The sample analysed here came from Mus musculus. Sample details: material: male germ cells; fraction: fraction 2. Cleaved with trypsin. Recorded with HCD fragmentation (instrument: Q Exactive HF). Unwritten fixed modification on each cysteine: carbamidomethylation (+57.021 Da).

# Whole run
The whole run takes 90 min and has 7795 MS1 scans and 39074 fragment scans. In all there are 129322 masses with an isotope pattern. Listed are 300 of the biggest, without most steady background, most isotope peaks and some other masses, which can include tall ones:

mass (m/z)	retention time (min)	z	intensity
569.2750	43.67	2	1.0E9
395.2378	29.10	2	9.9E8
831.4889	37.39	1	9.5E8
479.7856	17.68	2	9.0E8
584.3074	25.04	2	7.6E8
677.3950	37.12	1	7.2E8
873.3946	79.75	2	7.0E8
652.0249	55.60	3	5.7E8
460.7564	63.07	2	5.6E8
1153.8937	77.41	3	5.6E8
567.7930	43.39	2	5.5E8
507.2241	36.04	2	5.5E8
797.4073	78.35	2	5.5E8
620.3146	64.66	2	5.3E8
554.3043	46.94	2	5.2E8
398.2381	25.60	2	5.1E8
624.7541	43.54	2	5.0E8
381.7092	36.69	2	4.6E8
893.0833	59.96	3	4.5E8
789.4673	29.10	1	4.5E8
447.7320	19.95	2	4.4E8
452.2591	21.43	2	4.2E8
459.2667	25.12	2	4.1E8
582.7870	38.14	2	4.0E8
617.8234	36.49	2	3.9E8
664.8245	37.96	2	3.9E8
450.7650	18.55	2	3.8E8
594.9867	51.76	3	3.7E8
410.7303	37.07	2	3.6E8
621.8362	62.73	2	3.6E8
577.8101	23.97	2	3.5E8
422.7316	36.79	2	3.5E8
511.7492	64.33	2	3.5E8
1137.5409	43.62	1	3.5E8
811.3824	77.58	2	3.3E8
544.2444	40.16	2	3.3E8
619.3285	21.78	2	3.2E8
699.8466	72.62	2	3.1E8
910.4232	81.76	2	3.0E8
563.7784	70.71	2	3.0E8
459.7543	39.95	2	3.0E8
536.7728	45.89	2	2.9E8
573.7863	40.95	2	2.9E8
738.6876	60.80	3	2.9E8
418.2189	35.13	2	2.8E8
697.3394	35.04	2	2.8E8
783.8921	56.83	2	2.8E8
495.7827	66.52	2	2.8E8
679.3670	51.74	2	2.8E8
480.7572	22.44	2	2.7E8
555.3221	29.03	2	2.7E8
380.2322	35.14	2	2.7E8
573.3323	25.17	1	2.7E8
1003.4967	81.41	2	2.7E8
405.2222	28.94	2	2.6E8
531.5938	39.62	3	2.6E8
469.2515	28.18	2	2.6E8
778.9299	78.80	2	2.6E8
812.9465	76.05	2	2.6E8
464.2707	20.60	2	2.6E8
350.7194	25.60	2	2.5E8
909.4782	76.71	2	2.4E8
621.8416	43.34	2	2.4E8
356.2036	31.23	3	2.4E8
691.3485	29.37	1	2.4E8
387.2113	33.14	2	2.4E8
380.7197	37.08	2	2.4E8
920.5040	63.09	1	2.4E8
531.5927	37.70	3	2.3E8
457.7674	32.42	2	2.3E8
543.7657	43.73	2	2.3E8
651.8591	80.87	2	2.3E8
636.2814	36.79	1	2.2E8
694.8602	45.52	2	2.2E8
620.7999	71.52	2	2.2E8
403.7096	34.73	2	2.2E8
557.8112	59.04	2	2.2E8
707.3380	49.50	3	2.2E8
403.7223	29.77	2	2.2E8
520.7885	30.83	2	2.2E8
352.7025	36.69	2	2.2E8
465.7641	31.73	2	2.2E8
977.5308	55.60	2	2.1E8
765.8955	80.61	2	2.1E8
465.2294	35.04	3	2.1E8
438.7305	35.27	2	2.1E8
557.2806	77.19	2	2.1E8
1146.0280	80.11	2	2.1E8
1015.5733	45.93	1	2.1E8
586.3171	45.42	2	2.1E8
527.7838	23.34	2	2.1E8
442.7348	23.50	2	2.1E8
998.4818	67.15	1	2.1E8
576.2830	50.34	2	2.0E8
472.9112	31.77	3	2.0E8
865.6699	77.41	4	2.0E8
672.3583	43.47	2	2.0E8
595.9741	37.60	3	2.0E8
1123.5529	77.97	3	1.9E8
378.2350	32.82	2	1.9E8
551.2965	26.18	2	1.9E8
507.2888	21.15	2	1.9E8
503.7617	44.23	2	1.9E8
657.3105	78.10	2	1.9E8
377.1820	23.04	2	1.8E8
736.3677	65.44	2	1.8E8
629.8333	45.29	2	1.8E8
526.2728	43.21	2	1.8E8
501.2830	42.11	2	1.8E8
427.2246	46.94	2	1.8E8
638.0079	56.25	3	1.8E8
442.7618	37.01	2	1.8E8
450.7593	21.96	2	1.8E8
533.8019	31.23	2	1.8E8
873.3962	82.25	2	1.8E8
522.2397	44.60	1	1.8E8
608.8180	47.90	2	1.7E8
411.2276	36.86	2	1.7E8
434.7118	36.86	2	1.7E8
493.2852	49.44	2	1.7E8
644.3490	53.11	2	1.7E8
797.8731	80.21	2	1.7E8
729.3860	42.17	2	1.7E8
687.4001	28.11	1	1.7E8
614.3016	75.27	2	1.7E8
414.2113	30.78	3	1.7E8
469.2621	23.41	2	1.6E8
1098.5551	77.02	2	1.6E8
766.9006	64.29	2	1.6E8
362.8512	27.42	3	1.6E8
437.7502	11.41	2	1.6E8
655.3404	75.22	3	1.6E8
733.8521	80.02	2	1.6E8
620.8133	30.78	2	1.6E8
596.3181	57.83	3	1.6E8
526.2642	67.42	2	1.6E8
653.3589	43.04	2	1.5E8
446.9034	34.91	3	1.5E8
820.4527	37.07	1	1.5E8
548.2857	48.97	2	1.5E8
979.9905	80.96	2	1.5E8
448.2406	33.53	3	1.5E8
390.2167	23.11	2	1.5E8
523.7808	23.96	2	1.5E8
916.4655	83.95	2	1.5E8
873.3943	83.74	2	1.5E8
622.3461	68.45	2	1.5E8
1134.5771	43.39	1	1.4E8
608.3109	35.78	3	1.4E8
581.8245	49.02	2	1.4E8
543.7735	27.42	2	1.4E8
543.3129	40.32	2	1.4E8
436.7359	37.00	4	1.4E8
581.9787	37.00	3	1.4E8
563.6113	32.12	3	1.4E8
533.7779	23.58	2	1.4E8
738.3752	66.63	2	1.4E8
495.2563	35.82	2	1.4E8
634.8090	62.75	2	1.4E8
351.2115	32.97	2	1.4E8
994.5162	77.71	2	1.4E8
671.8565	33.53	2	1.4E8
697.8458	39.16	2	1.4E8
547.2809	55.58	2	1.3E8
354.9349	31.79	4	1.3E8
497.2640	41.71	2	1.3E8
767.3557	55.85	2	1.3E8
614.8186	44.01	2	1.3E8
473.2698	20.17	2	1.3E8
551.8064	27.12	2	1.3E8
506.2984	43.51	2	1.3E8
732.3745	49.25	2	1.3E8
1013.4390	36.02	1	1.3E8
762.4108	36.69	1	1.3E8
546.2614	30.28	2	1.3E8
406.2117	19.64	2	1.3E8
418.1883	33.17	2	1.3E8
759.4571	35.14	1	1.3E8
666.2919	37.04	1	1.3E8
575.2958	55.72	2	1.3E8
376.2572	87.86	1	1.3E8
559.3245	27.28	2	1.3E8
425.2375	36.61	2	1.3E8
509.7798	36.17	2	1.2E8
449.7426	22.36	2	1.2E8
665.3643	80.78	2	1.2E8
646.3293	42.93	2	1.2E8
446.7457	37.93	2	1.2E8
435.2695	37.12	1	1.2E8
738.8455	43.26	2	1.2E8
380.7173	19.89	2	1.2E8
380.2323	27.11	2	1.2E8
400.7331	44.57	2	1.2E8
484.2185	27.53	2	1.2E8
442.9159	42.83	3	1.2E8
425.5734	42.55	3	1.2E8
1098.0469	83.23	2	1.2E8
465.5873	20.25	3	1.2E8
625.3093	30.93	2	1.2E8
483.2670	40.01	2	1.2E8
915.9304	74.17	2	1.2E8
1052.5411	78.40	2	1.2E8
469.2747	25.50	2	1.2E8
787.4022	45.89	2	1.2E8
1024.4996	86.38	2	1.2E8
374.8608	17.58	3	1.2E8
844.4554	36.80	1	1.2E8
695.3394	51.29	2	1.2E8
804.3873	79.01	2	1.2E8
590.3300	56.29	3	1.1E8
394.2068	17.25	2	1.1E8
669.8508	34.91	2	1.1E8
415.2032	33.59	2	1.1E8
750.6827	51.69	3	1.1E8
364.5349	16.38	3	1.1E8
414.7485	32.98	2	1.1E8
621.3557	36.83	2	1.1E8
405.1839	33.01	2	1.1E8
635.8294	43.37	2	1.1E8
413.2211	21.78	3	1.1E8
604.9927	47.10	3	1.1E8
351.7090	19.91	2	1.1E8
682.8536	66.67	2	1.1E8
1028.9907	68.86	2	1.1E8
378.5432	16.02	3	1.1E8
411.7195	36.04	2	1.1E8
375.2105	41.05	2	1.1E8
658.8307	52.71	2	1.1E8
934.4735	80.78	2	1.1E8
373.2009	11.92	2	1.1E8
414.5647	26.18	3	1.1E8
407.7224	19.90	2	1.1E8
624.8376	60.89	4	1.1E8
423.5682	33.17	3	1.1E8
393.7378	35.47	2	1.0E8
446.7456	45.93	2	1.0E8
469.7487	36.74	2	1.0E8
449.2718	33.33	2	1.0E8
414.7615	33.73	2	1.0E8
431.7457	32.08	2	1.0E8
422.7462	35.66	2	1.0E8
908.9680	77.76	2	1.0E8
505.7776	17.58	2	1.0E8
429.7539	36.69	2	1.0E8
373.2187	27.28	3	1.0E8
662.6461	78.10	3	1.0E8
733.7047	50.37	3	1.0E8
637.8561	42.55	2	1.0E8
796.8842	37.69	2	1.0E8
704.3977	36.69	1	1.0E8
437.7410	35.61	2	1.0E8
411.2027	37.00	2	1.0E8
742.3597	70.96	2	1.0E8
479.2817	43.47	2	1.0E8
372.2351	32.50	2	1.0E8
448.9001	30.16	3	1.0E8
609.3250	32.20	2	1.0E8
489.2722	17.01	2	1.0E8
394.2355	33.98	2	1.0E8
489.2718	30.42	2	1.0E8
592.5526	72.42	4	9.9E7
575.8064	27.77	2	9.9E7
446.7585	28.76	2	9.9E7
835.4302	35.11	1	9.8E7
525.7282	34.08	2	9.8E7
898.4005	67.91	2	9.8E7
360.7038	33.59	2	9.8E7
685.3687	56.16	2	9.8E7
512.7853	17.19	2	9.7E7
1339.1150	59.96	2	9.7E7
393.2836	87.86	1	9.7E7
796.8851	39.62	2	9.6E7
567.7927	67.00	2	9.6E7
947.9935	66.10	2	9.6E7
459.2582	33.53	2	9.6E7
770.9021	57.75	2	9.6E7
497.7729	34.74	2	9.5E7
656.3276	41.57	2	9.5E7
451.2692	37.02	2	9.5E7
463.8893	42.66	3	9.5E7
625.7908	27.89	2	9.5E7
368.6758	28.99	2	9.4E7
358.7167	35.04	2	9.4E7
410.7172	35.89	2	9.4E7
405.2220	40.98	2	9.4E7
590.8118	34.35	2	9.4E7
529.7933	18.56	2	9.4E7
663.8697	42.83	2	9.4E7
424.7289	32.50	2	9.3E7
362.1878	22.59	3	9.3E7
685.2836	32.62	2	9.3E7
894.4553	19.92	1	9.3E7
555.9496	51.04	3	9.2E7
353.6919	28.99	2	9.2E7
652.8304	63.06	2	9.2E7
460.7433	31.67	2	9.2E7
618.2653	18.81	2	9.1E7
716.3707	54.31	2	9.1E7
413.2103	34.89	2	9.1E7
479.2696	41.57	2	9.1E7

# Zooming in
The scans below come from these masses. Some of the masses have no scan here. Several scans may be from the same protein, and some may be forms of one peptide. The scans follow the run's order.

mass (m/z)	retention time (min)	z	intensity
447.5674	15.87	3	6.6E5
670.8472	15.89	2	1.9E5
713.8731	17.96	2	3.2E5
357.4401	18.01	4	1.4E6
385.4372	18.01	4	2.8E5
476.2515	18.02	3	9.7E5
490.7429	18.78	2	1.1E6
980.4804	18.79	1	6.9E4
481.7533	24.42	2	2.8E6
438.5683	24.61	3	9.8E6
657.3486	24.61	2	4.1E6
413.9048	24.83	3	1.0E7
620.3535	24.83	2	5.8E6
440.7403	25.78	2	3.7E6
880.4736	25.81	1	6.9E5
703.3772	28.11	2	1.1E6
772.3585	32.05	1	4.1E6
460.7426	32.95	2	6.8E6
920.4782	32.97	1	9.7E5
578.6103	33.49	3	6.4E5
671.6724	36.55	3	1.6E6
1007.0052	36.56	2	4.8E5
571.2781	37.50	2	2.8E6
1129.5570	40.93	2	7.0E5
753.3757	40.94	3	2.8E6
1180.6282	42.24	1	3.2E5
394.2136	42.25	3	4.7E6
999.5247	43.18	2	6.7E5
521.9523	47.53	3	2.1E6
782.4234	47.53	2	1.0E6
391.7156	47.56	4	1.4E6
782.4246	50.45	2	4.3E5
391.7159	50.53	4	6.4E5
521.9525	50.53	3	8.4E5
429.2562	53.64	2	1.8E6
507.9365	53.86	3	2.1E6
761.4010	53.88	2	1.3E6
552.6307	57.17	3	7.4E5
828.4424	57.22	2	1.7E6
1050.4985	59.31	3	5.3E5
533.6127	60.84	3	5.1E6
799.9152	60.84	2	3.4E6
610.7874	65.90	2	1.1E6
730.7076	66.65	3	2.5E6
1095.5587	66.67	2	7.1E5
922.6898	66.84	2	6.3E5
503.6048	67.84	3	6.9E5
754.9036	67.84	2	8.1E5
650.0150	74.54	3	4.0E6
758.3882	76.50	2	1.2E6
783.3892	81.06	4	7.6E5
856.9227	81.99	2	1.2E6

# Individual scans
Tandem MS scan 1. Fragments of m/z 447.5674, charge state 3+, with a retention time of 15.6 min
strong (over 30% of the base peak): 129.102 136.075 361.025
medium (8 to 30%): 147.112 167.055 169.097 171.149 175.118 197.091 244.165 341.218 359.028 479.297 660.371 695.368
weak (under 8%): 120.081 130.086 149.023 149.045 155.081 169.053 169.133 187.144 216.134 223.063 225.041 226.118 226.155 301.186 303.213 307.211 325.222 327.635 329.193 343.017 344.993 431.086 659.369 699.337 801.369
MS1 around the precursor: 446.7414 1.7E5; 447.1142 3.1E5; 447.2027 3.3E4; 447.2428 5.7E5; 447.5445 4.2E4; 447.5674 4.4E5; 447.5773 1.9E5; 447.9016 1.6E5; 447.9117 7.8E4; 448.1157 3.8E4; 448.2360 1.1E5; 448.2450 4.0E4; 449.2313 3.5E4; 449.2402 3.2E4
Rank 1: KPVPGYGSGDHVK [90%]
Protein: Inhibitor of Bruton tyrosine kinase (Ibtk, Q6ZPR6)
Assignments: 147.112 = y(1)+; 699.337 = y(7)+; 226.155 = b(2)+; 325.222 = b(3)+; 479.297 = b(5)+; 129.102 = y(1)-H2O+; 130.086 = y(1)-NH3+; 307.211 = b(3)-H2O+; 136.075 = imm. Y

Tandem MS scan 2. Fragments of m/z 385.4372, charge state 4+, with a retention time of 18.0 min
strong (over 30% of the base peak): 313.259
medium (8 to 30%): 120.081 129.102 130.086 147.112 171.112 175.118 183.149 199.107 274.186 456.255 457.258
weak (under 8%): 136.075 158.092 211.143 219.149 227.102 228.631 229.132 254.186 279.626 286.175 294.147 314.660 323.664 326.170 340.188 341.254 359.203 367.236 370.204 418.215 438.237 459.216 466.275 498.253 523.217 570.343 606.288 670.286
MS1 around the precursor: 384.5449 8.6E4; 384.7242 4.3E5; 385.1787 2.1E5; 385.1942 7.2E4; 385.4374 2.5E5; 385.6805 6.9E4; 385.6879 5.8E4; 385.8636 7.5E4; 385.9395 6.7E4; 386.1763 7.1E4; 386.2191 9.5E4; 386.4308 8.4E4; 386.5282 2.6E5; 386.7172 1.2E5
Rank 1: QEAHPHGLNHGWR [90%]
Protein: mRNA export factor GLE1 (Gle1, Q8R322)
Assignments: 175.118 = y(1)+; 418.215 = y(3)+; 326.170 = y(8)+++; 158.092 = y(1)-NH3+

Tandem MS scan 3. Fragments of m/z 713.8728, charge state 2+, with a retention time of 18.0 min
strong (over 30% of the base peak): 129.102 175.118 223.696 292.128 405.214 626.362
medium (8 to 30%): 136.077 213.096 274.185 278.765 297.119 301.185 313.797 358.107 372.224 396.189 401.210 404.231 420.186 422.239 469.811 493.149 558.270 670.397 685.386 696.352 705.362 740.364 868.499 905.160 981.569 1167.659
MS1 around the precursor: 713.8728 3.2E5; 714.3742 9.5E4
Rank 1: QMDALNKPKPER [99%]
Protein: Zinc finger FYVE domain-containing protein (Zfyve9, A2A8R0)
Assignments: 175.118 = y(1)+; 401.210 = y(3)+; 626.362 = y(5)+; 868.499 = y(7)+; 981.569 = y(8)+; 1167.659 = y(10)+; 358.107 = b(3)-NH3+; 705.362 = prec-NH3++

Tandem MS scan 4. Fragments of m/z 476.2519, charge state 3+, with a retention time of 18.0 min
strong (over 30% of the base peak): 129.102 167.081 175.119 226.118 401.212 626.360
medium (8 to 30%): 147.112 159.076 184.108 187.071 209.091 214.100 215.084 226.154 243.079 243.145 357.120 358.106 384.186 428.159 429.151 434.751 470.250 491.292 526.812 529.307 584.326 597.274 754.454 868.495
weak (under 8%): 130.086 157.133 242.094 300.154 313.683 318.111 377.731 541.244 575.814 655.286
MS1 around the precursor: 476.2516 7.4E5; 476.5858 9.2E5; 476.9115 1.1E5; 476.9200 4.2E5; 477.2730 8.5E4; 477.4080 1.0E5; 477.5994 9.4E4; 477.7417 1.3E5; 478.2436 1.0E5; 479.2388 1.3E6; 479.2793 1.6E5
The same neutral mass as scan 3, at another charge and at about the same time. The peaks in common include scan 3's y(1)+, y(3)+, y(5)+ and y(7)+.
Rank 1: QMDALNKPKPER [99%]
Protein: Zinc finger FYVE domain-containing protein (Zfyve9, A2A8R0)
Assignments: 175.119 = y(1)+; 401.212 = y(3)+; 529.307 = y(4)+; 626.360 = y(5)+; 313.683 = y(5)++; 754.454 = y(6)+; 377.731 = y(6)++; 868.495 = y(7)+; 434.751 = y(7)++; 491.292 = y(8)++; 526.812 = y(9)++; 584.326 = y(10)++; 384.186 = y(3)-NH3+; 575.814 = y(10)-NH3++; 242.094 = b(2)-H2O+; 243.079 = b(2)-NH3+; 357.120 = b(3)-H2O+; 358.106 = b(3)-NH3+; 428.159 = b(4)-H2O+; 541.244 = b(5)-H2O+; 655.286 = b(6)-H2O+; 470.250 = prec-H2O+++; 159.076 = DA-CO internal; 187.071 = DA internal; 226.154 = KP internal; 243.145 = NK internal; 300.154 = DAL internal; 318.111 = MDA internal

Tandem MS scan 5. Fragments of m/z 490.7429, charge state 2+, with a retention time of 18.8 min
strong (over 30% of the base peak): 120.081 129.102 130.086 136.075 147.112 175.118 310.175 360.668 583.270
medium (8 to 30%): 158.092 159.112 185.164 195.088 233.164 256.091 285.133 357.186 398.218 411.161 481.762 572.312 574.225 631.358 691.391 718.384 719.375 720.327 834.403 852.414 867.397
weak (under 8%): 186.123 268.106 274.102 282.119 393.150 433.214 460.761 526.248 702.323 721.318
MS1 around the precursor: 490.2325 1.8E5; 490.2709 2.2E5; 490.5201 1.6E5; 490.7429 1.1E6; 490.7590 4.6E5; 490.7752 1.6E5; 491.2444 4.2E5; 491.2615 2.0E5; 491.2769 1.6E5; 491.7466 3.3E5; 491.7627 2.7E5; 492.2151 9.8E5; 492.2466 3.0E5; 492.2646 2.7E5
Rank 1: IFHGSEYK [99%]
Protein: Zinc finger FYVE domain-containing protein (Zfyve9, A2A8R0)
Assignments: 147.112 = y(1)+; 310.175 = y(2)+; 526.248 = y(4)+; 583.270 = y(5)+; 720.327 = y(6)+; 360.668 = y(6)++; 867.397 = y(7)+; 398.218 = b(3)+; 129.102 = y(1)-H2O+; 130.086 = y(1)-NH3+; 702.323 = y(6)-H2O+; 233.164 = a(2)+; 195.088 = HG internal; 256.091 = GSE-H2O internal; 274.102 = GSE internal; 282.119 = HGS internal; 285.133 = FH internal; 411.161 = HGSE internal; 120.081 = imm. F; 136.075 = imm. Y

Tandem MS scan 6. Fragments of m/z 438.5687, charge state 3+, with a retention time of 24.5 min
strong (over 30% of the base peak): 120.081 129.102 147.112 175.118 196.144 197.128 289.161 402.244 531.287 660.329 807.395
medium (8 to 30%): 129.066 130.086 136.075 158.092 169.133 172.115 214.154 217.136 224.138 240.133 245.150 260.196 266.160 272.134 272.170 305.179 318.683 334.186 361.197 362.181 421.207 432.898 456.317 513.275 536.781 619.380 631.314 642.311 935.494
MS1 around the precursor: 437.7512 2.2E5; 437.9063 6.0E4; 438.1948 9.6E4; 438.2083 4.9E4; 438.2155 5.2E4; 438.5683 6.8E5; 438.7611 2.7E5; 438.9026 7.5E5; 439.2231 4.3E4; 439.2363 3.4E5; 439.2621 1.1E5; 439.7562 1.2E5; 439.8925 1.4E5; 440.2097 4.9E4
Rank 1: QIHKFEELNR [99%]
Protein: Eukaryotic translation initiation factor 3 subunit L (Eif3l, Q8QZY1)
Assignments: 175.118 = y(1)+; 289.161 = y(2)+; 402.244 = y(3)+; 531.287 = y(4)+; 660.329 = y(5)+; 807.395 = y(6)+; 935.494 = y(7)+; 536.781 = y(8)++; 513.275 = b(8)++; 158.092 = y(1)-NH3+; 272.134 = y(2)-NH3+; 224.138 = b(2)-H2O+; 361.197 = b(3)-H2O+; 362.181 = b(3)-NH3+; 245.150 = b(4)-H2O++; 318.683 = b(5)-H2O++; 214.154 = a(2)+; 266.160 = HK internal; 120.081 = imm. F

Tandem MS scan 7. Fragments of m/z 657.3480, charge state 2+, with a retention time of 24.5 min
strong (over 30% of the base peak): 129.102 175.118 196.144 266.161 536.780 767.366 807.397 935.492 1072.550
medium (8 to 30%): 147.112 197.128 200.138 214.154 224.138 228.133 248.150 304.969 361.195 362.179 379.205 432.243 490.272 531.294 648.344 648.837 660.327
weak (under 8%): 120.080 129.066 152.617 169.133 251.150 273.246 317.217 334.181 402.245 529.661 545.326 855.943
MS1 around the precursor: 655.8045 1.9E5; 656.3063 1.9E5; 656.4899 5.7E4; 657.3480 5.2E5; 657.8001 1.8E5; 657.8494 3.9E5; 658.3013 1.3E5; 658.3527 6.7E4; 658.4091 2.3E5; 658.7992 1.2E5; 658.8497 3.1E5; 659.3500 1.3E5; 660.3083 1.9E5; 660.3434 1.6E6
The same neutral mass as scan 6, in a different charge state and at about the same time. Shared peaks include scan 6's y(1)+, y(3)+, y(5)+, y(6)+, y(7)+ and y(8)++.
Rank 1: QIHKFEELNR [99%]
Protein: Eukaryotic translation initiation factor 3 subunit L (Eif3l, Q8QZY1)
Assignments: 175.118 = y(1)+; 402.245 = y(3)+; 660.327 = y(5)+; 807.397 = y(6)+; 935.492 = y(7)+; 1072.550 = y(8)+; 536.780 = y(8)++; 379.205 = b(3)+; 224.138 = b(2)-H2O+; 361.195 = b(3)-H2O+; 362.179 = b(3)-NH3+; 490.272 = b(4)-NH3+; 214.154 = a(2)+; 648.344 = prec-H2O++; 648.837 = prec-NH3++; 200.138 = LN-CO internal; 228.133 = LN internal; 251.150 = IH internal; 266.161 = HK internal; 120.080 = imm. F

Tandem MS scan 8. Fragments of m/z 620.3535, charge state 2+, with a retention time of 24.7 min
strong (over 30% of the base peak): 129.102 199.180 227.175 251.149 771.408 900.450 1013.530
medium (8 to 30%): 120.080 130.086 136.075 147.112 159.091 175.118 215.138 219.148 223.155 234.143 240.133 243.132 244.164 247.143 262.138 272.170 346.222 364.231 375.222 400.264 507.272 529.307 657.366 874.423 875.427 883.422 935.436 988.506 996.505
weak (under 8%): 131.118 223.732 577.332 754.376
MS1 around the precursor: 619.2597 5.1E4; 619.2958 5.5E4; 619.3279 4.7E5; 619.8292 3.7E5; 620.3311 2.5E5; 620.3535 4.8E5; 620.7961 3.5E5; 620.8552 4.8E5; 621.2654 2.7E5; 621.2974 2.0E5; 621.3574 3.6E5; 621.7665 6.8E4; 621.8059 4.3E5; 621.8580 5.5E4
Rank 1: LIIENQEKPR [99%]
Protein: LYR motif-containing protein 4 (Lyrm4, Q8K215)
Assignments: 175.118 = y(1)+; 272.170 = y(2)+; 400.264 = y(3)+; 529.307 = y(4)+; 657.366 = y(5)+; 771.408 = y(6)+; 900.450 = y(7)+; 1013.530 = y(8)+; 507.272 = y(8)++; 227.175 = b(2)+; 754.376 = y(6)-NH3+; 883.422 = y(7)-NH3+; 996.505 = y(8)-NH3+; 199.180 = a(2)+; 215.138 = IE-CO internal; 243.132 = IE internal

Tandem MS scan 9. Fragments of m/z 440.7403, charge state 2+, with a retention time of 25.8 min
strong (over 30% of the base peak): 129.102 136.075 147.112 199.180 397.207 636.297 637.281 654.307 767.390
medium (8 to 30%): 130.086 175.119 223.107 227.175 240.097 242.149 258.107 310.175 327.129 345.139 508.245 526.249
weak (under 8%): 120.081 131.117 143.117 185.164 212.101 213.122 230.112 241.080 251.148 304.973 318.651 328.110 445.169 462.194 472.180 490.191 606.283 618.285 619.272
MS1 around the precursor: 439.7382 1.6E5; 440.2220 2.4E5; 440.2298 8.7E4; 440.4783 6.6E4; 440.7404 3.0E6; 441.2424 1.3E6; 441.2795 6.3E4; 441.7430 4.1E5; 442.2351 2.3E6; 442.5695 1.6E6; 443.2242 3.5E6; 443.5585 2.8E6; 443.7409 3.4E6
Rank 1: LLQESYK [99%]
Protein: Kinetochore-associated protein 1 (Kntc1, Q8C3Y4)
Assignments: 147.112 = y(1)+; 310.175 = y(2)+; 397.207 = y(3)+; 526.249 = y(4)+; 654.307 = y(5)+; 767.390 = y(6)+; 227.175 = b(2)+; 129.102 = y(1)-H2O+; 130.086 = y(1)-NH3+; 636.297 = y(5)-H2O+; 637.281 = y(5)-NH3+; 318.651 = y(5)-H2O++; 199.180 = a(2)+; 230.112 = QE-CO internal; 240.097 = QE-H2O internal; 242.149 = LQ internal; 258.107 = QE internal; 327.129 = QES-H2O internal; 345.139 = QES internal; 136.075 = imm. Y

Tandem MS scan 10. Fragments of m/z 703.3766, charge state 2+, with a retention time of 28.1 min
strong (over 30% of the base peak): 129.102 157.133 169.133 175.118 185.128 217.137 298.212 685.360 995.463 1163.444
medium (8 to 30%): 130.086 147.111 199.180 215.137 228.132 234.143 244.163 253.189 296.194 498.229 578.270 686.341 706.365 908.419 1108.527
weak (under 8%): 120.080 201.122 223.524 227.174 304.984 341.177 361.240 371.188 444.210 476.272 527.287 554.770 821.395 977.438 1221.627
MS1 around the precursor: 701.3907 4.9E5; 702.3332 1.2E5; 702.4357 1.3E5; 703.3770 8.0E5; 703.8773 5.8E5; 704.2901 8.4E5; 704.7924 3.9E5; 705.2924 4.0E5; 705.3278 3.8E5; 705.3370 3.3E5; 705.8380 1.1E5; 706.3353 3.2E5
Rank 1: LALISSDKSEQSK [99%]
Protein: Kinetochore-associated protein 1 (Kntc1, Q8C3Y4)
Assignments: 147.111 = y(1)+; 234.143 = y(2)+; 578.270 = y(5)+; 706.365 = y(6)+; 821.395 = y(7)+; 908.419 = y(8)+; 995.463 = y(9)+; 498.229 = y(9)++; 1108.527 = y(10)+; 554.770 = y(10)++; 1221.627 = y(11)+; 185.128 = b(2)+; 298.212 = b(3)+; 129.102 = y(1)-H2O+; 130.086 = y(1)-NH3+; 977.438 = y(9)-H2O+; 157.133 = a(2)+; 199.180 = LI-CO internal; 201.122 = IS internal; 227.174 = LI internal

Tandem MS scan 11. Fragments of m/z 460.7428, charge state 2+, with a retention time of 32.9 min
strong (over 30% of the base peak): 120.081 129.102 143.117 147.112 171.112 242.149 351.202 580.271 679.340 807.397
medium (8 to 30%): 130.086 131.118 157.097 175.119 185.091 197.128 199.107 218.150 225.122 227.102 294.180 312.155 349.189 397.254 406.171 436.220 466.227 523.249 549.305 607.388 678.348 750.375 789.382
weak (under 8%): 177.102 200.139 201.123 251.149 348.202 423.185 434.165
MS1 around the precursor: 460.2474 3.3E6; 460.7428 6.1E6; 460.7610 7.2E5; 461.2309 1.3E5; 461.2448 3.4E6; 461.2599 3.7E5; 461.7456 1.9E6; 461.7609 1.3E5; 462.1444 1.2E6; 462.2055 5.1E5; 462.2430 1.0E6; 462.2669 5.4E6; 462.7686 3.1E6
Rank 1: LGAVGGN(deam)GFK [99%]
Protein: Elongator complex protein 1 (Elp1, Q7TT37)
Assignments: 147.112 = y(1)+; 294.180 = y(2)+; 351.202 = y(3)+; 466.227 = y(4)+; 523.249 = y(5)+; 580.271 = y(6)+; 679.340 = y(7)+; 750.375 = y(8)+; 807.397 = y(9)+; 171.112 = b(2)+; 242.149 = b(3)+; 129.102 = y(1)-H2O+; 130.086 = y(1)-NH3+; 143.117 = a(2)+; 157.097 = VG internal; 120.081 = imm. F

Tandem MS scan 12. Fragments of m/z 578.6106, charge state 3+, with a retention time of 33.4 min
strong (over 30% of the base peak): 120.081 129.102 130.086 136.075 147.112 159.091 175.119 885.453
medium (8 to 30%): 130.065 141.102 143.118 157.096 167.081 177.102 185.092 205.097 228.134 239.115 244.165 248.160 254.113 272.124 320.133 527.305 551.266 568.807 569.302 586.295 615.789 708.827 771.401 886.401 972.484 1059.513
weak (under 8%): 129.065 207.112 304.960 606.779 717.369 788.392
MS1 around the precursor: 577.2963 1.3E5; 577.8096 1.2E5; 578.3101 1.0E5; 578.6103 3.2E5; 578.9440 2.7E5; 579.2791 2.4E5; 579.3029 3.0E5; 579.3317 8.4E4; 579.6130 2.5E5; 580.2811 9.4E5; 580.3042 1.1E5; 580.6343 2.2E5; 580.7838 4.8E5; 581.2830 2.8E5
Rank 1: FGLWESKDEDHSKR [99%]
Protein: Sentrin-specific protease 7 (Senp7, Q8BUH8)
Assignments: 175.119 = y(1)+; 527.305 = y(4)+; 886.401 = y(7)+; 551.266 = y(9)++; 615.789 = y(10)++; 708.827 = y(11)++; 205.097 = b(2)+; 606.779 = y(10)-H2O++; 177.102 = a(2)+; 120.081 = imm. F; 159.091 = imm. W

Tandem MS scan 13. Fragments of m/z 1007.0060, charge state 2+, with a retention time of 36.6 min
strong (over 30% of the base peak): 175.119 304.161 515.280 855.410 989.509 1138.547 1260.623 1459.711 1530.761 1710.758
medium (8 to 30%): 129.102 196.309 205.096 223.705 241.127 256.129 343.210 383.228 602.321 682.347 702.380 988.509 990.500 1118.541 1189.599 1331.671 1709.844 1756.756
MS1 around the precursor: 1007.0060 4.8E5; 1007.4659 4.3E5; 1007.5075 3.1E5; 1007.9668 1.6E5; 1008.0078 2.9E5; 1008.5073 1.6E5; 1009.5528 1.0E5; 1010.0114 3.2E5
Rank 1: KGPEAAGAAAAQQGGYEIPAR [90%]
Protein: Kinesin light chain 3 (Klc3, Q91W40)
Assignments: 175.119 = y(1)+; 343.210 = y(3)+; 990.500 = y(9)+; 1118.541 = y(10)+; 1189.599 = y(11)+; 1260.623 = y(12)+; 1331.671 = y(13)+; 1459.711 = y(15)+; 1530.761 = y(16)+; 682.347 = b(8)+

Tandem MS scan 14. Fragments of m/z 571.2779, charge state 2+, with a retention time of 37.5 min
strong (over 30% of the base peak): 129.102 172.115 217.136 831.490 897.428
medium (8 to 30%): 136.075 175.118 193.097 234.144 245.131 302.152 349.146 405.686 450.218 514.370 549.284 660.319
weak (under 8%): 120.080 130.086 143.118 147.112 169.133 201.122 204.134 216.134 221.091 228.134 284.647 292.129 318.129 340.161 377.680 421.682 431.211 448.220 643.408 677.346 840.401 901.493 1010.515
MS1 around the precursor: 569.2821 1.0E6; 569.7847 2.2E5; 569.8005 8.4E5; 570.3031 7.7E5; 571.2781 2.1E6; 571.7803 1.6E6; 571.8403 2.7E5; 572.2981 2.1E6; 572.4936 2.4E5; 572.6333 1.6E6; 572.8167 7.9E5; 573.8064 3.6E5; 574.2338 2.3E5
Rank 1: MLGYQVTDSK [99%]
Protein: mRNA export factor GLE1 (Gle1, Q8R322)
Assignments: 147.112 = y(1)+; 234.144 = y(2)+; 450.218 = y(4)+; 549.284 = y(5)+; 677.346 = y(6)+; 840.401 = y(7)+; 897.428 = y(8)+; 1010.515 = y(9)+; 245.131 = b(2)+; 302.152 = b(3)+; 129.102 = y(1)-H2O+; 130.086 = y(1)-NH3+; 216.134 = y(2)-H2O+; 660.319 = y(6)-NH3+; 217.136 = a(2)+; 193.097 = GY-CO internal; 201.122 = VT internal; 221.091 = GY internal; 228.134 = QV internal; 292.129 = YQ internal; 448.220 = GYQV internal; 136.075 = imm. Y

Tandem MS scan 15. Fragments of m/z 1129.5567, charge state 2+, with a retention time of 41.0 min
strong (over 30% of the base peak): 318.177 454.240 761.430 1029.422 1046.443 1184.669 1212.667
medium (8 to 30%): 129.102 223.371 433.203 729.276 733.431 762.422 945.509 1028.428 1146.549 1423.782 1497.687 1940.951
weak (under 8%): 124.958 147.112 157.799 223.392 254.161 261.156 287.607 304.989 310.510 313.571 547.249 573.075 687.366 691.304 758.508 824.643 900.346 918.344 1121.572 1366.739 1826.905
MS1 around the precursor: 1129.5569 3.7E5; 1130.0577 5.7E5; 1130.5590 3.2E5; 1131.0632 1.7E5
Rank 1: RPAEPPLPSPAVPGGGSGSNN(deam)GNK [99%]
Protein: Ribonucleoprotein PTB-binding 1 (Raver1, Q9CW46)
Assignments: 147.112 = y(1)+; 261.156 = y(2)+; 318.177 = y(3)+; 433.203 = y(4)+; 547.249 = y(5)+; 691.304 = y(7)+; 1046.443 = y(12)+; 1497.687 = y(17)+; 254.161 = b(2)+; 454.240 = b(4)+; 761.430 = b(7)+; 945.509 = b(9)+; 1212.667 = b(12)+; 1366.739 = b(14)+; 1423.782 = b(15)+; 1940.951 = b(21)+; 129.102 = y(1)-H2O+; 1028.428 = y(12)-H2O+; 1029.422 = y(12)-NH3+; 733.431 = a(7)+; 1184.669 = a(12)+

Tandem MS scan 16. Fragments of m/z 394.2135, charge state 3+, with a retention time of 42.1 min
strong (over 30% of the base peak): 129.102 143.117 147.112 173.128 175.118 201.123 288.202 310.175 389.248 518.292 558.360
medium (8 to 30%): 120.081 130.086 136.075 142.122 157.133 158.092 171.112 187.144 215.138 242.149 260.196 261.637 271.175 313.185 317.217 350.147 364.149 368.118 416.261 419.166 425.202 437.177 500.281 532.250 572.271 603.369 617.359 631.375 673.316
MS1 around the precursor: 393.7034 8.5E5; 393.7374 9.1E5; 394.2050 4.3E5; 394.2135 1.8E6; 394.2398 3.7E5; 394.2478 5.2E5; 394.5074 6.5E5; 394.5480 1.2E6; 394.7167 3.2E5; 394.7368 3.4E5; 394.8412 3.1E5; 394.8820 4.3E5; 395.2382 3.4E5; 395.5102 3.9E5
Rank 1: PDHSIIETLR [99%]
Protein: Heat shock protein HSP 90-alpha (Hsp90aa1, P07901)
Assignments: 175.118 = y(1)+; 288.202 = y(2)+; 389.248 = y(3)+; 518.292 = y(4)+; 631.375 = y(5)+; 350.147 = b(3)+; 437.177 = b(4)+; 158.092 = y(1)-NH3+; 271.175 = y(2)-NH3+; 500.281 = y(4)-H2O+; 419.166 = b(4)-H2O+; 532.250 = b(5)-H2O+

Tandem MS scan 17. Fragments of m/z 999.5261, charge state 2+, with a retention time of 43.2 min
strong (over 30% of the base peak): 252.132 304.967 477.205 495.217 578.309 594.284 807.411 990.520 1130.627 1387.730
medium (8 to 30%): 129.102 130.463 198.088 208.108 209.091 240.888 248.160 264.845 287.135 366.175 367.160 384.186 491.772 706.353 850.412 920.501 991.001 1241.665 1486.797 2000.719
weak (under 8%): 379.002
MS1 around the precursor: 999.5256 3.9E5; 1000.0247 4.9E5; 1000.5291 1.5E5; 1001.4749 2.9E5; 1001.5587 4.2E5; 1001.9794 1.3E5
Rank 1: QPASQVEQPIITQGSSVTK [90%]
Protein: BRCA2-interacting transcriptional repressor EMSY (Emsy, Q8BMB0)
Assignments: 248.160 = y(2)+; 578.309 = y(6)+; 706.353 = y(7)+; 807.411 = y(8)+; 920.501 = y(9)+; 1130.627 = y(11)+; 1387.730 = y(13)+; 1486.797 = y(14)+; 384.186 = b(4)+; 129.102 = y(1)-H2O+; 1241.665 = y(12)-NH3+; 208.108 = b(2)-H2O+; 209.091 = b(2)-NH3+; 366.175 = b(4)-H2O+; 367.160 = b(4)-NH3+; 495.217 = b(5)-NH3+; 594.284 = b(6)-NH3+; 850.412 = b(8)-H2O+; 990.520 = prec-H2O++; 991.001 = prec-NH3++

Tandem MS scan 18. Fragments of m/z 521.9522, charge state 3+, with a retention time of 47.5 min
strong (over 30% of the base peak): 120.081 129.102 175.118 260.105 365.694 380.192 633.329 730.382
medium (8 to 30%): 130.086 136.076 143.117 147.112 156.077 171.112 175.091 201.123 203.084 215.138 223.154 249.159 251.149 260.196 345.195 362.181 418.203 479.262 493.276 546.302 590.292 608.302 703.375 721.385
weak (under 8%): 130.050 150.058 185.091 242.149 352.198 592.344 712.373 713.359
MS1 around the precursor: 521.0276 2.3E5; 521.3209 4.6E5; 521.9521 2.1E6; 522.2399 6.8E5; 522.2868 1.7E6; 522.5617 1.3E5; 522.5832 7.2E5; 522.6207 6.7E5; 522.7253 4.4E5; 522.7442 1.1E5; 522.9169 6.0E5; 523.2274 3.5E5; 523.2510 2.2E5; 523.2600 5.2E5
Rank 1: ELHIN(deam)LIPSKQDR [99%]
Protein: Heat shock protein HSP 90-alpha (Hsp90aa1, P07901)
Assignments: 175.118 = y(1)+; 418.203 = y(3)+; 546.302 = y(4)+; 633.329 = y(5)+; 730.382 = y(6)+; 365.694 = y(6)++; 380.192 = b(3)+; 493.276 = b(4)+; 608.302 = b(5)+; 721.385 = b(6)+; 712.373 = y(6)-H2O+; 713.359 = y(6)-NH3+; 362.181 = b(3)-H2O+; 590.292 = b(5)-H2O+; 703.375 = b(6)-H2O+; 215.138 = a(2)+; 352.198 = a(3)+; 185.091 = PS internal; 223.154 = LH-CO internal; 251.149 = LH internal; 479.262 = LHIN(deam) internal

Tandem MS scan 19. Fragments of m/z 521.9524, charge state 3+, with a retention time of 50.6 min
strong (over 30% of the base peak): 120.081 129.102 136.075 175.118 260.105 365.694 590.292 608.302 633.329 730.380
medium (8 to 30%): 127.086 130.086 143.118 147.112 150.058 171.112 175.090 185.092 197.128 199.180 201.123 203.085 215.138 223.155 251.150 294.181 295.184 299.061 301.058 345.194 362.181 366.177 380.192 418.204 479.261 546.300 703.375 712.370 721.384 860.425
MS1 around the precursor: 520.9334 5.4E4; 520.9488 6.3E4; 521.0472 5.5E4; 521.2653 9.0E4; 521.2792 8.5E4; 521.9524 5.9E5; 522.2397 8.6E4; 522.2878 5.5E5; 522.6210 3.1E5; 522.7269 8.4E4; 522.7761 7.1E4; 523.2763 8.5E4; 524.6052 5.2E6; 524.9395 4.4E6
The same precursor as scan 18, but 3 min later. The peaks in common include scan 18's b(5)+, b(6)+, y(1)+, y(3)+, y(4)+, y(5)+, y(6)+ and y(6)++.
Rank 1: ELHIN(deam)LIPSKQDR [98%]
Protein: Heat shock protein HSP 90-alpha (Hsp90aa1, P07901)
Assignments: 175.118 = y(1)+; 418.204 = y(3)+; 546.300 = y(4)+; 633.329 = y(5)+; 730.380 = y(6)+; 365.694 = y(6)++; 380.192 = b(3)+; 608.302 = b(5)+; 721.384 = b(6)+; 712.370 = y(6)-H2O+; 362.181 = b(3)-H2O+; 590.292 = b(5)-H2O+; 703.375 = b(6)-H2O+; 215.138 = a(2)+; 185.092 = PS internal; 223.155 = LH-CO internal; 251.150 = LH internal; 366.177 = HIN(deam) internal; 479.261 = LHIN(deam) internal

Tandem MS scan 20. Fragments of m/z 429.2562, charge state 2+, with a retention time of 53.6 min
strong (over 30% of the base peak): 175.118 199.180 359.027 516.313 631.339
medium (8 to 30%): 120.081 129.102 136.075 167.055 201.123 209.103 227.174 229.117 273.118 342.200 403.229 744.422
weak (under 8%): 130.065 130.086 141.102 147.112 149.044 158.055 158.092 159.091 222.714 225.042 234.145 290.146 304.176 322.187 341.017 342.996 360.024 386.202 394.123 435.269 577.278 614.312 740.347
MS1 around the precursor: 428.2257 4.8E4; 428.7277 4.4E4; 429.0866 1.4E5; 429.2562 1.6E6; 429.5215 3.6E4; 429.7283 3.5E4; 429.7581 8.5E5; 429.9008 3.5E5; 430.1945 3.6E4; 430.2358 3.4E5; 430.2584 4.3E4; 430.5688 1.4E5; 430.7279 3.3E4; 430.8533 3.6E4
Rank 1: IIDLIDR [50%] or LLDLIDR [50%]
The I/L forms fit the peaks equally well.
Protein: Kinetochore-associated protein 1 (Kntc1, Q8C3Y4) (or a close relative)
Assignments, assuming the first: 175.118 = y(1)+; 290.146 = y(2)+; 403.229 = y(3)+; 516.313 = y(4)+; 631.339 = y(5)+; 744.422 = y(6)+; 227.174 = b(2)+; 342.200 = b(3)+; 158.092 = y(1)-NH3+; 273.118 = y(2)-NH3+; 386.202 = y(3)-NH3+; 614.312 = y(5)-NH3+; 199.180 = a(2)+; 201.123 = ID-CO internal; 229.117 = ID internal
Probably mixed in: HALIIYDDLSK, 3+, precursor 429.90. Ions: 147.112 = y(1)+; 209.103 = b(2)+; 234.145 = y(2)+; 322.187 = b(3)+; 435.269 = b(4)+; 577.278 = y(5)+; 740.347 = y(6)+

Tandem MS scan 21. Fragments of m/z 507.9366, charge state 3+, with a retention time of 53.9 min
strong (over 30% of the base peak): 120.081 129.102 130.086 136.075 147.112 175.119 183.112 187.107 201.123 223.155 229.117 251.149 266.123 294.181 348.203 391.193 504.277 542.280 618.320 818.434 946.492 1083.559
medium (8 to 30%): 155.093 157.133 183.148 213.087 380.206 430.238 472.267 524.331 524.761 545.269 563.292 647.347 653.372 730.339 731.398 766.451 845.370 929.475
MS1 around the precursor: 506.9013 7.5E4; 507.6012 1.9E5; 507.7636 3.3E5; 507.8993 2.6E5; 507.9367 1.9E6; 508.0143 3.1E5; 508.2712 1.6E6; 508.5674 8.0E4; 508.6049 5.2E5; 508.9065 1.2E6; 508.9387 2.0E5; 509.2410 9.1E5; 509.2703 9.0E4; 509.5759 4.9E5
Rank 1: LDPLHQSLNLSER [99%]
Protein: Sentrin-specific protease 7 (Senp7, Q8BUH8)
Assignments: 175.119 = y(1)+; 391.193 = y(3)+; 504.277 = y(4)+; 618.320 = y(5)+; 731.398 = y(6)+; 818.434 = y(7)+; 946.492 = y(8)+; 1083.559 = y(9)+; 542.280 = y(9)++; 647.347 = y(11)++; 229.117 = b(2)+; 929.475 = y(8)-NH3+; 201.123 = a(2)+; 213.087 = DP internal; 223.155 = LH-CO internal; 251.149 = LH internal; 266.123 = HQ internal; 348.203 = PLH internal; 563.292 = PLHQS internal

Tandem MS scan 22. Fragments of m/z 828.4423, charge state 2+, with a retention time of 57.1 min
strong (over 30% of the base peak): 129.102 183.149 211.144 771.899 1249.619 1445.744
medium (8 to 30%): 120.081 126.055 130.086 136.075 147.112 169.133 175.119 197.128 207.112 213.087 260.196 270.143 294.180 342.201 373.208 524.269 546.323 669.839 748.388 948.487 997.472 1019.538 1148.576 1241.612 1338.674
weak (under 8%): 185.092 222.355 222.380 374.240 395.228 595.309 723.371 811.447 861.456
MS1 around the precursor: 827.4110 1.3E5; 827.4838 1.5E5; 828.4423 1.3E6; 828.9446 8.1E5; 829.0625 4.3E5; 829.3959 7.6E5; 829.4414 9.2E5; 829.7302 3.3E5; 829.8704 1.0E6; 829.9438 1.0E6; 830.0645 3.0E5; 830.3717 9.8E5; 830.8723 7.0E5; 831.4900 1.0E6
Rank 1: IPPVTEASLSDTANLK [99%]
Protein: Sentrin-specific protease 7 (Senp7, Q8BUH8)
Assignments: 147.112 = y(1)+; 260.196 = y(2)+; 374.240 = y(3)+; 546.323 = y(5)+; 748.388 = y(7)+; 861.456 = y(8)+; 948.487 = y(9)+; 1019.538 = y(10)+; 1148.576 = y(11)+; 1249.619 = y(12)+; 1445.744 = y(14)+; 723.371 = y(14)++; 771.899 = y(15)++; 211.144 = b(2)+; 129.102 = y(1)-H2O+; 130.086 = y(1)-NH3+; 183.149 = a(2)+; 169.133 = PV-CO internal; 197.128 = PV internal; 294.180 = PPV internal; 395.228 = PPVT internal; 524.269 = PPVTE internal; 595.309 = PPVTEA internal

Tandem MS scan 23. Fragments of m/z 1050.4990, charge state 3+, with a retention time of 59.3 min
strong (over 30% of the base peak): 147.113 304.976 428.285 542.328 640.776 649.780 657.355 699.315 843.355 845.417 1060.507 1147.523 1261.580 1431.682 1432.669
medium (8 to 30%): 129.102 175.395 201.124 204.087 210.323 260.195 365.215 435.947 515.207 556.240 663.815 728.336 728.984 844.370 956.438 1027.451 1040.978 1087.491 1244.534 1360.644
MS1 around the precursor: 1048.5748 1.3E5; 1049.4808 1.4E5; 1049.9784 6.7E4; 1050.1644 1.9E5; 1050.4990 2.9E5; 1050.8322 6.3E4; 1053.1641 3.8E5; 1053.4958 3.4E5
Rank 1: DGENVGRDPSTSTVTSLAVNSSQGMDGGPAIK isolated at M+2 [90%]
Protein: Zinc finger FYVE domain-containing protein (Zfyve9, A2A8R0)
Assignments: 147.113 = y(1)+; 260.195 = y(2)+; 428.285 = y(4)+; 542.328 = y(6)+; 657.355 = y(7)+; 845.417 = y(9)+; 1060.507 = y(11)+; 1261.580 = y(13)+; 1360.644 = y(14)+; 1431.682 = y(15)+; 515.207 = b(5)+; 728.336 = b(7)+; 843.355 = b(8)+; 1027.451 = b(10)+; 129.102 = y(1)-H2O+; 956.438 = y(10)-NH3+; 556.240 = b(11)-NH3++; 649.780 = b(13)-H2O++; 699.315 = b(14)-H2O++; 201.124 = TV internal

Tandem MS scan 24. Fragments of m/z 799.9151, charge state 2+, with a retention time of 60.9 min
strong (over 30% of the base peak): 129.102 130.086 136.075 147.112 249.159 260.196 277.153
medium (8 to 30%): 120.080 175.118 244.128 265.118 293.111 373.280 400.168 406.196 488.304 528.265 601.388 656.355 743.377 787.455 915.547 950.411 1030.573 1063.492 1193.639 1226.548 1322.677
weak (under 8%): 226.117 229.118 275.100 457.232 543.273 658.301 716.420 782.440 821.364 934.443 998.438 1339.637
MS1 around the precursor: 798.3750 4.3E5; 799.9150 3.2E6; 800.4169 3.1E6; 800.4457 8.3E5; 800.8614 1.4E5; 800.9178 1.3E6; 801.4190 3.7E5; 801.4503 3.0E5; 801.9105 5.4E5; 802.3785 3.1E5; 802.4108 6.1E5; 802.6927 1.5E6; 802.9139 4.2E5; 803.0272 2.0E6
Rank 1: LYEYDKADLDLIK [99%]
Protein: Testis-expressed protein 11 (Tex11, Q14AT2)
Assignments: 147.112 = y(1)+; 260.196 = y(2)+; 373.280 = y(3)+; 488.304 = y(4)+; 601.388 = y(5)+; 716.420 = y(6)+; 787.455 = y(7)+; 915.547 = y(8)+; 1030.573 = y(9)+; 1193.639 = y(10)+; 1322.677 = y(11)+; 743.377 = y(12)++; 277.153 = b(2)+; 406.196 = b(3)+; 998.438 = b(8)+; 1226.548 = b(10)+; 1339.637 = b(11)+; 129.102 = y(1)-H2O+; 130.086 = y(1)-NH3+; 249.159 = a(2)+; 229.118 = DL internal; 244.128 = DK internal; 265.118 = YE-CO internal; 275.100 = YE-H2O internal; 293.111 = YE internal; 136.075 = imm. Y

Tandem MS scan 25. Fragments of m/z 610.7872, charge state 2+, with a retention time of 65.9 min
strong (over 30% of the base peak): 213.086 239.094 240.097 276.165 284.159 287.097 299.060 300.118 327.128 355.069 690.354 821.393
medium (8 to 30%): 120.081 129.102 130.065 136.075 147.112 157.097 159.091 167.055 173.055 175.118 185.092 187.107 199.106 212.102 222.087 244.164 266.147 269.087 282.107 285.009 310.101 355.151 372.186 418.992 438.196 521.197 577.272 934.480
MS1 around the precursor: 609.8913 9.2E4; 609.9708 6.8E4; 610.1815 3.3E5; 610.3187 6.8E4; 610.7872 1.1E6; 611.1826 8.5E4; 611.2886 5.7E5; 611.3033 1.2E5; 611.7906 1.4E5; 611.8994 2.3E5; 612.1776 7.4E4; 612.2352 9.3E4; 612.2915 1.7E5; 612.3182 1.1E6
Rank 1: DGNIMIWDTR [99%]
Protein: Denticleless protein homolog (Dtl, Q3TLR7)
Assignments: 175.118 = y(1)+; 276.165 = y(2)+; 577.272 = y(4)+; 690.354 = y(5)+; 821.393 = y(6)+; 934.480 = y(7)+; 173.055 = b(2)+; 287.097 = b(3)+; 269.087 = b(3)-H2O+; 159.091 = imm. W

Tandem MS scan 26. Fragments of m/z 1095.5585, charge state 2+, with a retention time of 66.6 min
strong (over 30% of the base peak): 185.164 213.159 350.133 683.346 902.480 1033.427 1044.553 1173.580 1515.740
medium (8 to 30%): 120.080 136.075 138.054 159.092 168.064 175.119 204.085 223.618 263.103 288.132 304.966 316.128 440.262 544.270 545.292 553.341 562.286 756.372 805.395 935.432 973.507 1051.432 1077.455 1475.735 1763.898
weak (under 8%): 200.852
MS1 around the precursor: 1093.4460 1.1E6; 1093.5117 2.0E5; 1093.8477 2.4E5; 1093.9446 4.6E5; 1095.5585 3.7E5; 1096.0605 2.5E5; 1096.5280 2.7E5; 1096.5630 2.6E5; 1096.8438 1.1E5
Rank 1: IVFDSIDNLEAAPHDIGHVK [90%]
Protein: N-acetyl-D-glucosamine kinase (Nagk, Q9QZ08)
Assignments: 440.262 = y(4)+; 553.341 = y(5)+; 902.480 = y(8)+; 973.507 = y(9)+; 1044.553 = y(10)+; 1173.580 = y(11)+; 1515.740 = y(14)+; 213.159 = b(2)+; 562.286 = b(5)+; 544.270 = b(5)-H2O+; 185.164 = a(2)+; 263.103 = FD internal; 350.133 = FDS internal; 120.080 = imm. F

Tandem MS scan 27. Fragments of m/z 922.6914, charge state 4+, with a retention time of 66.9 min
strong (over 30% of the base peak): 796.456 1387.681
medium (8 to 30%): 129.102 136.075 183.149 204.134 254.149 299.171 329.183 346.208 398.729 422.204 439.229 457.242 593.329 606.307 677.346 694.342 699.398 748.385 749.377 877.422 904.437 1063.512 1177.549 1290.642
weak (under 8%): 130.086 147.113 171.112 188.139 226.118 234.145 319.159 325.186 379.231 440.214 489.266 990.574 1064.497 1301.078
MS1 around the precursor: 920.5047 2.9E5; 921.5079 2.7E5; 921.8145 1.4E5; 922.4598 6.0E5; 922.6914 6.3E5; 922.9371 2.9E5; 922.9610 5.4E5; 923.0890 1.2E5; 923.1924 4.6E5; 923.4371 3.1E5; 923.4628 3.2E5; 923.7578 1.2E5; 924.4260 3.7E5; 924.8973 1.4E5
Rank 1: LSEPQLHDHNDLGLYGHWQTEEYQPPIAVDGK isolated at M+1 [55%] or none of these [45%]
Protein: DNA repair protein complementing XP-C cells homolog (Xpc, P51612), if the peptide is right
Assignments: 147.113 = y(1)+; 204.134 = y(2)+; 319.159 = y(3)+; 489.266 = y(5)+; 699.398 = y(7)+; 796.456 = y(8)+; 398.729 = y(8)++; 877.422 = y(23)+++; 129.102 = y(1)-H2O+; 130.086 = y(1)-NH3+; 379.231 = PPIA internal; 593.329 = PPIAVD internal; 136.075 = imm. Y

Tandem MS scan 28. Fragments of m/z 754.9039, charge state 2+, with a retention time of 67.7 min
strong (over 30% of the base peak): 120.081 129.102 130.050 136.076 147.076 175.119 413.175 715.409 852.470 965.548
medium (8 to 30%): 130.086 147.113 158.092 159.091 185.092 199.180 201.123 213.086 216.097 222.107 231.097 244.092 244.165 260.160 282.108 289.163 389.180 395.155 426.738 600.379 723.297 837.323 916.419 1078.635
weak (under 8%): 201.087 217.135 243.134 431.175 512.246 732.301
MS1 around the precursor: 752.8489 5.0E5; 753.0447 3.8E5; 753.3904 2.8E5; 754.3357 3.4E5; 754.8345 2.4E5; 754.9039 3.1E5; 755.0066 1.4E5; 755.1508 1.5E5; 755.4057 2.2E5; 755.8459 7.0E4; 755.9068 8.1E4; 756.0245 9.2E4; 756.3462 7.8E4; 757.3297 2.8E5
Rank 1: EATELLHDALQIR [99%]
Protein: Kinesin light chain 3 (Klc3, Q91W40)
Assignments: 175.119 = y(1)+; 600.379 = y(5)+; 715.409 = y(6)+; 852.470 = y(7)+; 426.738 = y(7)++; 965.548 = y(8)+; 1078.635 = y(9)+; 201.087 = b(2)+; 431.175 = b(4)+; 158.092 = y(1)-NH3+

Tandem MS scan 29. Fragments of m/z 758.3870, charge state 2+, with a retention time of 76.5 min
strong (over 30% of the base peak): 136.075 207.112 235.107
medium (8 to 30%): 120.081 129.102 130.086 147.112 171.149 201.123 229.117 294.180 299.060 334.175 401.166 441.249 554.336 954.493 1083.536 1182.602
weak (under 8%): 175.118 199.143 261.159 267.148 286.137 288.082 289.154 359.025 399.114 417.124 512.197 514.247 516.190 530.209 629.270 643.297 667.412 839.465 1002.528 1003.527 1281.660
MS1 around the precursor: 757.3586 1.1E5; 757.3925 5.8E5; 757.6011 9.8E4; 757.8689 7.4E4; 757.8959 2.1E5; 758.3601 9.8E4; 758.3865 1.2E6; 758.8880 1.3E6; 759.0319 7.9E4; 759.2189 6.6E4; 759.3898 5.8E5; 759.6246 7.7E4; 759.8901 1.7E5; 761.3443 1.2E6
Rank 1: AYVVEDGDIIFFK [99%]
Protein: Nrf1 protein (Nrf1, Q99K73)
Assignments: 147.112 = y(1)+; 294.180 = y(2)+; 441.249 = y(3)+; 554.336 = y(4)+; 667.412 = y(5)+; 839.465 = y(7)+; 954.493 = y(8)+; 1083.536 = y(9)+; 1182.602 = y(10)+; 1281.660 = y(11)+; 235.107 = b(2)+; 334.175 = b(3)+; 129.102 = y(1)-H2O+; 130.086 = y(1)-NH3+; 207.112 = a(2)+; 171.149 = VV-CO internal; 199.143 = VV internal; 201.123 = VE-CO internal; 229.117 = VE internal; 261.159 = IF internal; 286.137 = GDI internal; 288.082 = DGD internal; 401.166 = VEDG internal; 417.124 = EDGD internal; 120.081 = imm. F; 136.075 = imm. Y

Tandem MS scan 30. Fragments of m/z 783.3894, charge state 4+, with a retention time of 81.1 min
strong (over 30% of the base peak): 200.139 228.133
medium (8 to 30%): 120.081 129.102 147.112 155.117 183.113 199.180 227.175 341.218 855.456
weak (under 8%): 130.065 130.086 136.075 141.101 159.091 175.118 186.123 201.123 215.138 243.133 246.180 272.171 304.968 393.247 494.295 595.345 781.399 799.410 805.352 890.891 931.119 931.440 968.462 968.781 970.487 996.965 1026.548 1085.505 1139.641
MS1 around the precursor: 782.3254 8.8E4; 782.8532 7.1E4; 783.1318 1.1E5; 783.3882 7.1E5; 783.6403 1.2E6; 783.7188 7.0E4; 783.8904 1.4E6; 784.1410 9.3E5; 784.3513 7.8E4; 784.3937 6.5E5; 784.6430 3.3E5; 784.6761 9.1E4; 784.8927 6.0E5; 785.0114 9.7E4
Rank 1: NIILEEGKEILVGDVGQTVDDPYTTFVK with a calcium ion in place of two protons (+37.947 Da); the site is not settled [40%] or none of these [60%]
Protein: Cofilin-1 (Cfl1, P18760), if the peptide is right
Assignments: 147.112 = y(1)+; 246.180 = y(2)+; 393.247 = y(3)+; 494.295 = y(4)+; 595.345 = y(5)+; 855.456 = y(7)+; 970.487 = y(8)+; 1085.505 = y(9)+; 968.462 = y(26)+++; 228.133 = b(2)+; 341.218 = b(3)+; 1026.548 = b(9)+; 1139.641 = b(10)+; 781.399 = b(14)++; 129.102 = y(1)-H2O+; 130.086 = y(1)-NH3+; 200.139 = a(2)+; 183.113 = TV-H2O internal; 186.123 = GK internal; 199.180 = II-CO internal; 201.123 = TV internal; 215.138 = LE-CO internal; 227.175 = II internal; 243.133 = LE internal; 120.081 = imm. F; 136.075 = imm. Y

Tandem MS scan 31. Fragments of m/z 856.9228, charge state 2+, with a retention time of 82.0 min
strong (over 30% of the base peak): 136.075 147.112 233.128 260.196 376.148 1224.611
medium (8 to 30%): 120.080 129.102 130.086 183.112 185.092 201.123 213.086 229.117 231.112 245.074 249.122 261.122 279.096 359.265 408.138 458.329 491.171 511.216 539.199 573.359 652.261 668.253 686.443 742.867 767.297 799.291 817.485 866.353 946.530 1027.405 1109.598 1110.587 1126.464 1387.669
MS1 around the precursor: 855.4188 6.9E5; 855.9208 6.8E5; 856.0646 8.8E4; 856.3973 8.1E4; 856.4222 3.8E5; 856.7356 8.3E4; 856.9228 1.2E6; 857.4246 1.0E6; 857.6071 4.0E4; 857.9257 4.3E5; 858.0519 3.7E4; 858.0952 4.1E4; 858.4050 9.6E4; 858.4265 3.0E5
Rank 1: LDPYDYEMIDVVLK [99%]
Protein: Kinetochore-associated protein 1 (Kntc1, Q8C3Y4)
Assignments: 147.112 = y(1)+; 260.196 = y(2)+; 359.265 = y(3)+; 458.329 = y(4)+; 573.359 = y(5)+; 686.443 = y(6)+; 817.485 = y(7)+; 946.530 = y(8)+; 1109.598 = y(9)+; 1224.611 = y(10)+; 1387.669 = y(11)+; 742.867 = y(12)++; 229.117 = b(2)+; 1027.405 = b(8)+; 129.102 = y(1)-H2O+; 130.086 = y(1)-NH3+; 201.123 = a(2)+; 185.092 = DP-CO internal; 213.086 = DP internal; 233.128 = PY-CO internal; 261.122 = PY internal; 279.096 = YD internal; 376.148 = DPY internal; 408.138 = DYE internal; 668.253 = PYDYE internal; 799.291 = PYDYEM internal; 136.075 = imm. Y

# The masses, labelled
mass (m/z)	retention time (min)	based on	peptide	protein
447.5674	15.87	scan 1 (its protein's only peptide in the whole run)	KPVPGYGSGDHVK	Ibtk (rests on one peptide)
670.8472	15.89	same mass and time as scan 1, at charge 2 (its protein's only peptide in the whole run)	KPVPGYGSGDHVK	Ibtk (rests on one peptide)
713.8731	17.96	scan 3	QMDALNKPKPER	Zfyve9
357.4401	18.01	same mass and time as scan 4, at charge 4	QMDALNKPKPER	Zfyve9
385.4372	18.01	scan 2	QEAHPHGLNHGWR	Gle1
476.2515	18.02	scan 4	QMDALNKPKPER	Zfyve9
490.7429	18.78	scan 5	IFHGSEYK	Zfyve9
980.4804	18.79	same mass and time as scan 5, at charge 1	IFHGSEYK	Zfyve9
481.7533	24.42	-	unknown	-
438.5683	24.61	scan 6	QIHKFEELNR	Eif3l
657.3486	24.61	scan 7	QIHKFEELNR	Eif3l
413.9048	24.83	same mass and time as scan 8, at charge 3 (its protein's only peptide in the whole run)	LIIENQEKPR	Lyrm4 (rests on one peptide)
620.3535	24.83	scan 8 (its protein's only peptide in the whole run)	LIIENQEKPR	Lyrm4 (rests on one peptide)
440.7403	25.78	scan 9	LLQESYK	Kntc1
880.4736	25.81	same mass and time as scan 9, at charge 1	LLQESYK	Kntc1
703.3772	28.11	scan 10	LALISSDKSEQSK	Kntc1
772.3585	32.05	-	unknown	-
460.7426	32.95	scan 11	LGAVGGN(deam)GFK	Elp1
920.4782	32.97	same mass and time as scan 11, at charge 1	LGAVGGN(deam)GFK	Elp1
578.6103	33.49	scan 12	FGLWESKDEDHSKR	Senp7
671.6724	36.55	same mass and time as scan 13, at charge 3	KGPEAAGAAAAQQGGYEIPAR	Klc3
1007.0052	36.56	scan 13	KGPEAAGAAAAQQGGYEIPAR	Klc3
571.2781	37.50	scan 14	MLGYQVTDSK	Gle1
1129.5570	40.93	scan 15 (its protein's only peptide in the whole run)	RPAEPPLPSPAVPGGGSGSNN(deam)GNK	Raver1 (rests on one peptide)
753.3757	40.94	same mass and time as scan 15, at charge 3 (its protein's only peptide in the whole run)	RPAEPPLPSPAVPGGGSGSNN(deam)GNK	Raver1 (rests on one peptide)
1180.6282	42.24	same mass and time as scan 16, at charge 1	PDHSIIETLR	Hsp90aa1
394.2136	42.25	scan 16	PDHSIIETLR	Hsp90aa1
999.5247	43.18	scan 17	QPASQVEQPIITQGSSVTK	Emsy
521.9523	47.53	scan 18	ELHIN(deam)LIPSKQDR	Hsp90aa1
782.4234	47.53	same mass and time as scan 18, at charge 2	ELHIN(deam)LIPSKQDR	Hsp90aa1
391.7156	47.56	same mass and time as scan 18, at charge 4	ELHIN(deam)LIPSKQDR	Hsp90aa1
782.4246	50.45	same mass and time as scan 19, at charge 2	ELHIN(deam)LIPSKQDR	Hsp90aa1
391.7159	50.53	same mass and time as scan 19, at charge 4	ELHIN(deam)LIPSKQDR	Hsp90aa1
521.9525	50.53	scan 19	ELHIN(deam)LIPSKQDR	Hsp90aa1
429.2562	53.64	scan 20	IIDLIDR (I or L uncertain)	Kntc1 (or a close relative)
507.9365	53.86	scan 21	LDPLHQSLNLSER	Senp7
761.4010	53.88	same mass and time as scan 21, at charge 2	LDPLHQSLNLSER	Senp7
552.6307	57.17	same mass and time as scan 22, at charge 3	IPPVTEASLSDTANLK	Senp7
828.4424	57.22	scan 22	IPPVTEASLSDTANLK	Senp7
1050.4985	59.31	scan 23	DGENVGRDPSTSTVTSLAVNSSQGMDGGPAIK isolated at M+2	Zfyve9
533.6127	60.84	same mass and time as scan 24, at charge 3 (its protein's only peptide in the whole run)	LYEYDKADLDLIK	Tex11 (rests on one peptide)
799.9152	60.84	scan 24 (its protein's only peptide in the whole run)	LYEYDKADLDLIK	Tex11 (rests on one peptide)
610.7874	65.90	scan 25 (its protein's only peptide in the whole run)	DGNIMIWDTR	Dtl (rests on one peptide)
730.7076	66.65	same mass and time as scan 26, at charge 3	IVFDSIDNLEAAPHDIGHVK	Nagk
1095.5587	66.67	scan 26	IVFDSIDNLEAAPHDIGHVK	Nagk
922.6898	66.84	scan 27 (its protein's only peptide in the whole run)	LSEPQLHDHNDLGLYGHWQTEEYQPPIAVDGK isolated at M+1 (uncertain)	Xpc, if the peptide is right (rests on one peptide)
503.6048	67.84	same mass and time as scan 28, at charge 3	EATELLHDALQIR	Klc3
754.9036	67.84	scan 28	EATELLHDALQIR	Klc3
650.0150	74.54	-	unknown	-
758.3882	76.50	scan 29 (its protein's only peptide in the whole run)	AYVVEDGDIIFFK	Nrf1 (rests on one peptide)
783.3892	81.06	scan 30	NIILEEGKEILVGDVGQTVDDPYTTFVK and a calcium ion in place of two protons (+37.947 Da), position not fixed by the fragments (only a guess)	Cfl1, if the peptide is right
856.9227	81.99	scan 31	LDPYDYEMIDVVLK	Kntc1

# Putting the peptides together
- Scans 2 and 14: 2 peptides of mRNA export factor GLE1 (Gle1, Q8R322). These scans cover residues 551-560 and 592-604 of its 699 residues.
- Scans 3, 4, 5 and 23: 3 peptides of Zinc finger FYVE domain-containing protein (Zfyve9, A2A8R0). These scans cover residues 211-222, 247-278 and 1268-1275 of its 1397 residues.
- Scans 9, 10, 20 and 31: 4 peptides of Kinetochore-associated protein 1 (Kntc1, Q8C3Y4). These scans cover residues 439-451, 832-838, 899-905 and 1521-1534 of its 2207 residues. 1 of the peptides could also come from a close relative.
- Scans 12, 21 and 22: 3 peptides of Sentrin-specific protease 7 (Senp7, Q8BUH8). These scans cover residues 143-155, 176-191 and 559-572 of its 1037 residues.
- Scans 13 and 28: 2 peptides of Kinesin light chain 3 (Klc3, Q91W40). These scans cover residues 186-206 and 267-279 of its 508 residues.
- Scans 16, 18 and 19: 2 peptides of Heat shock protein HSP 90-alpha (Hsp90aa1, P07901). These scans cover residues 75-87 and 639-648 of its 733 residues.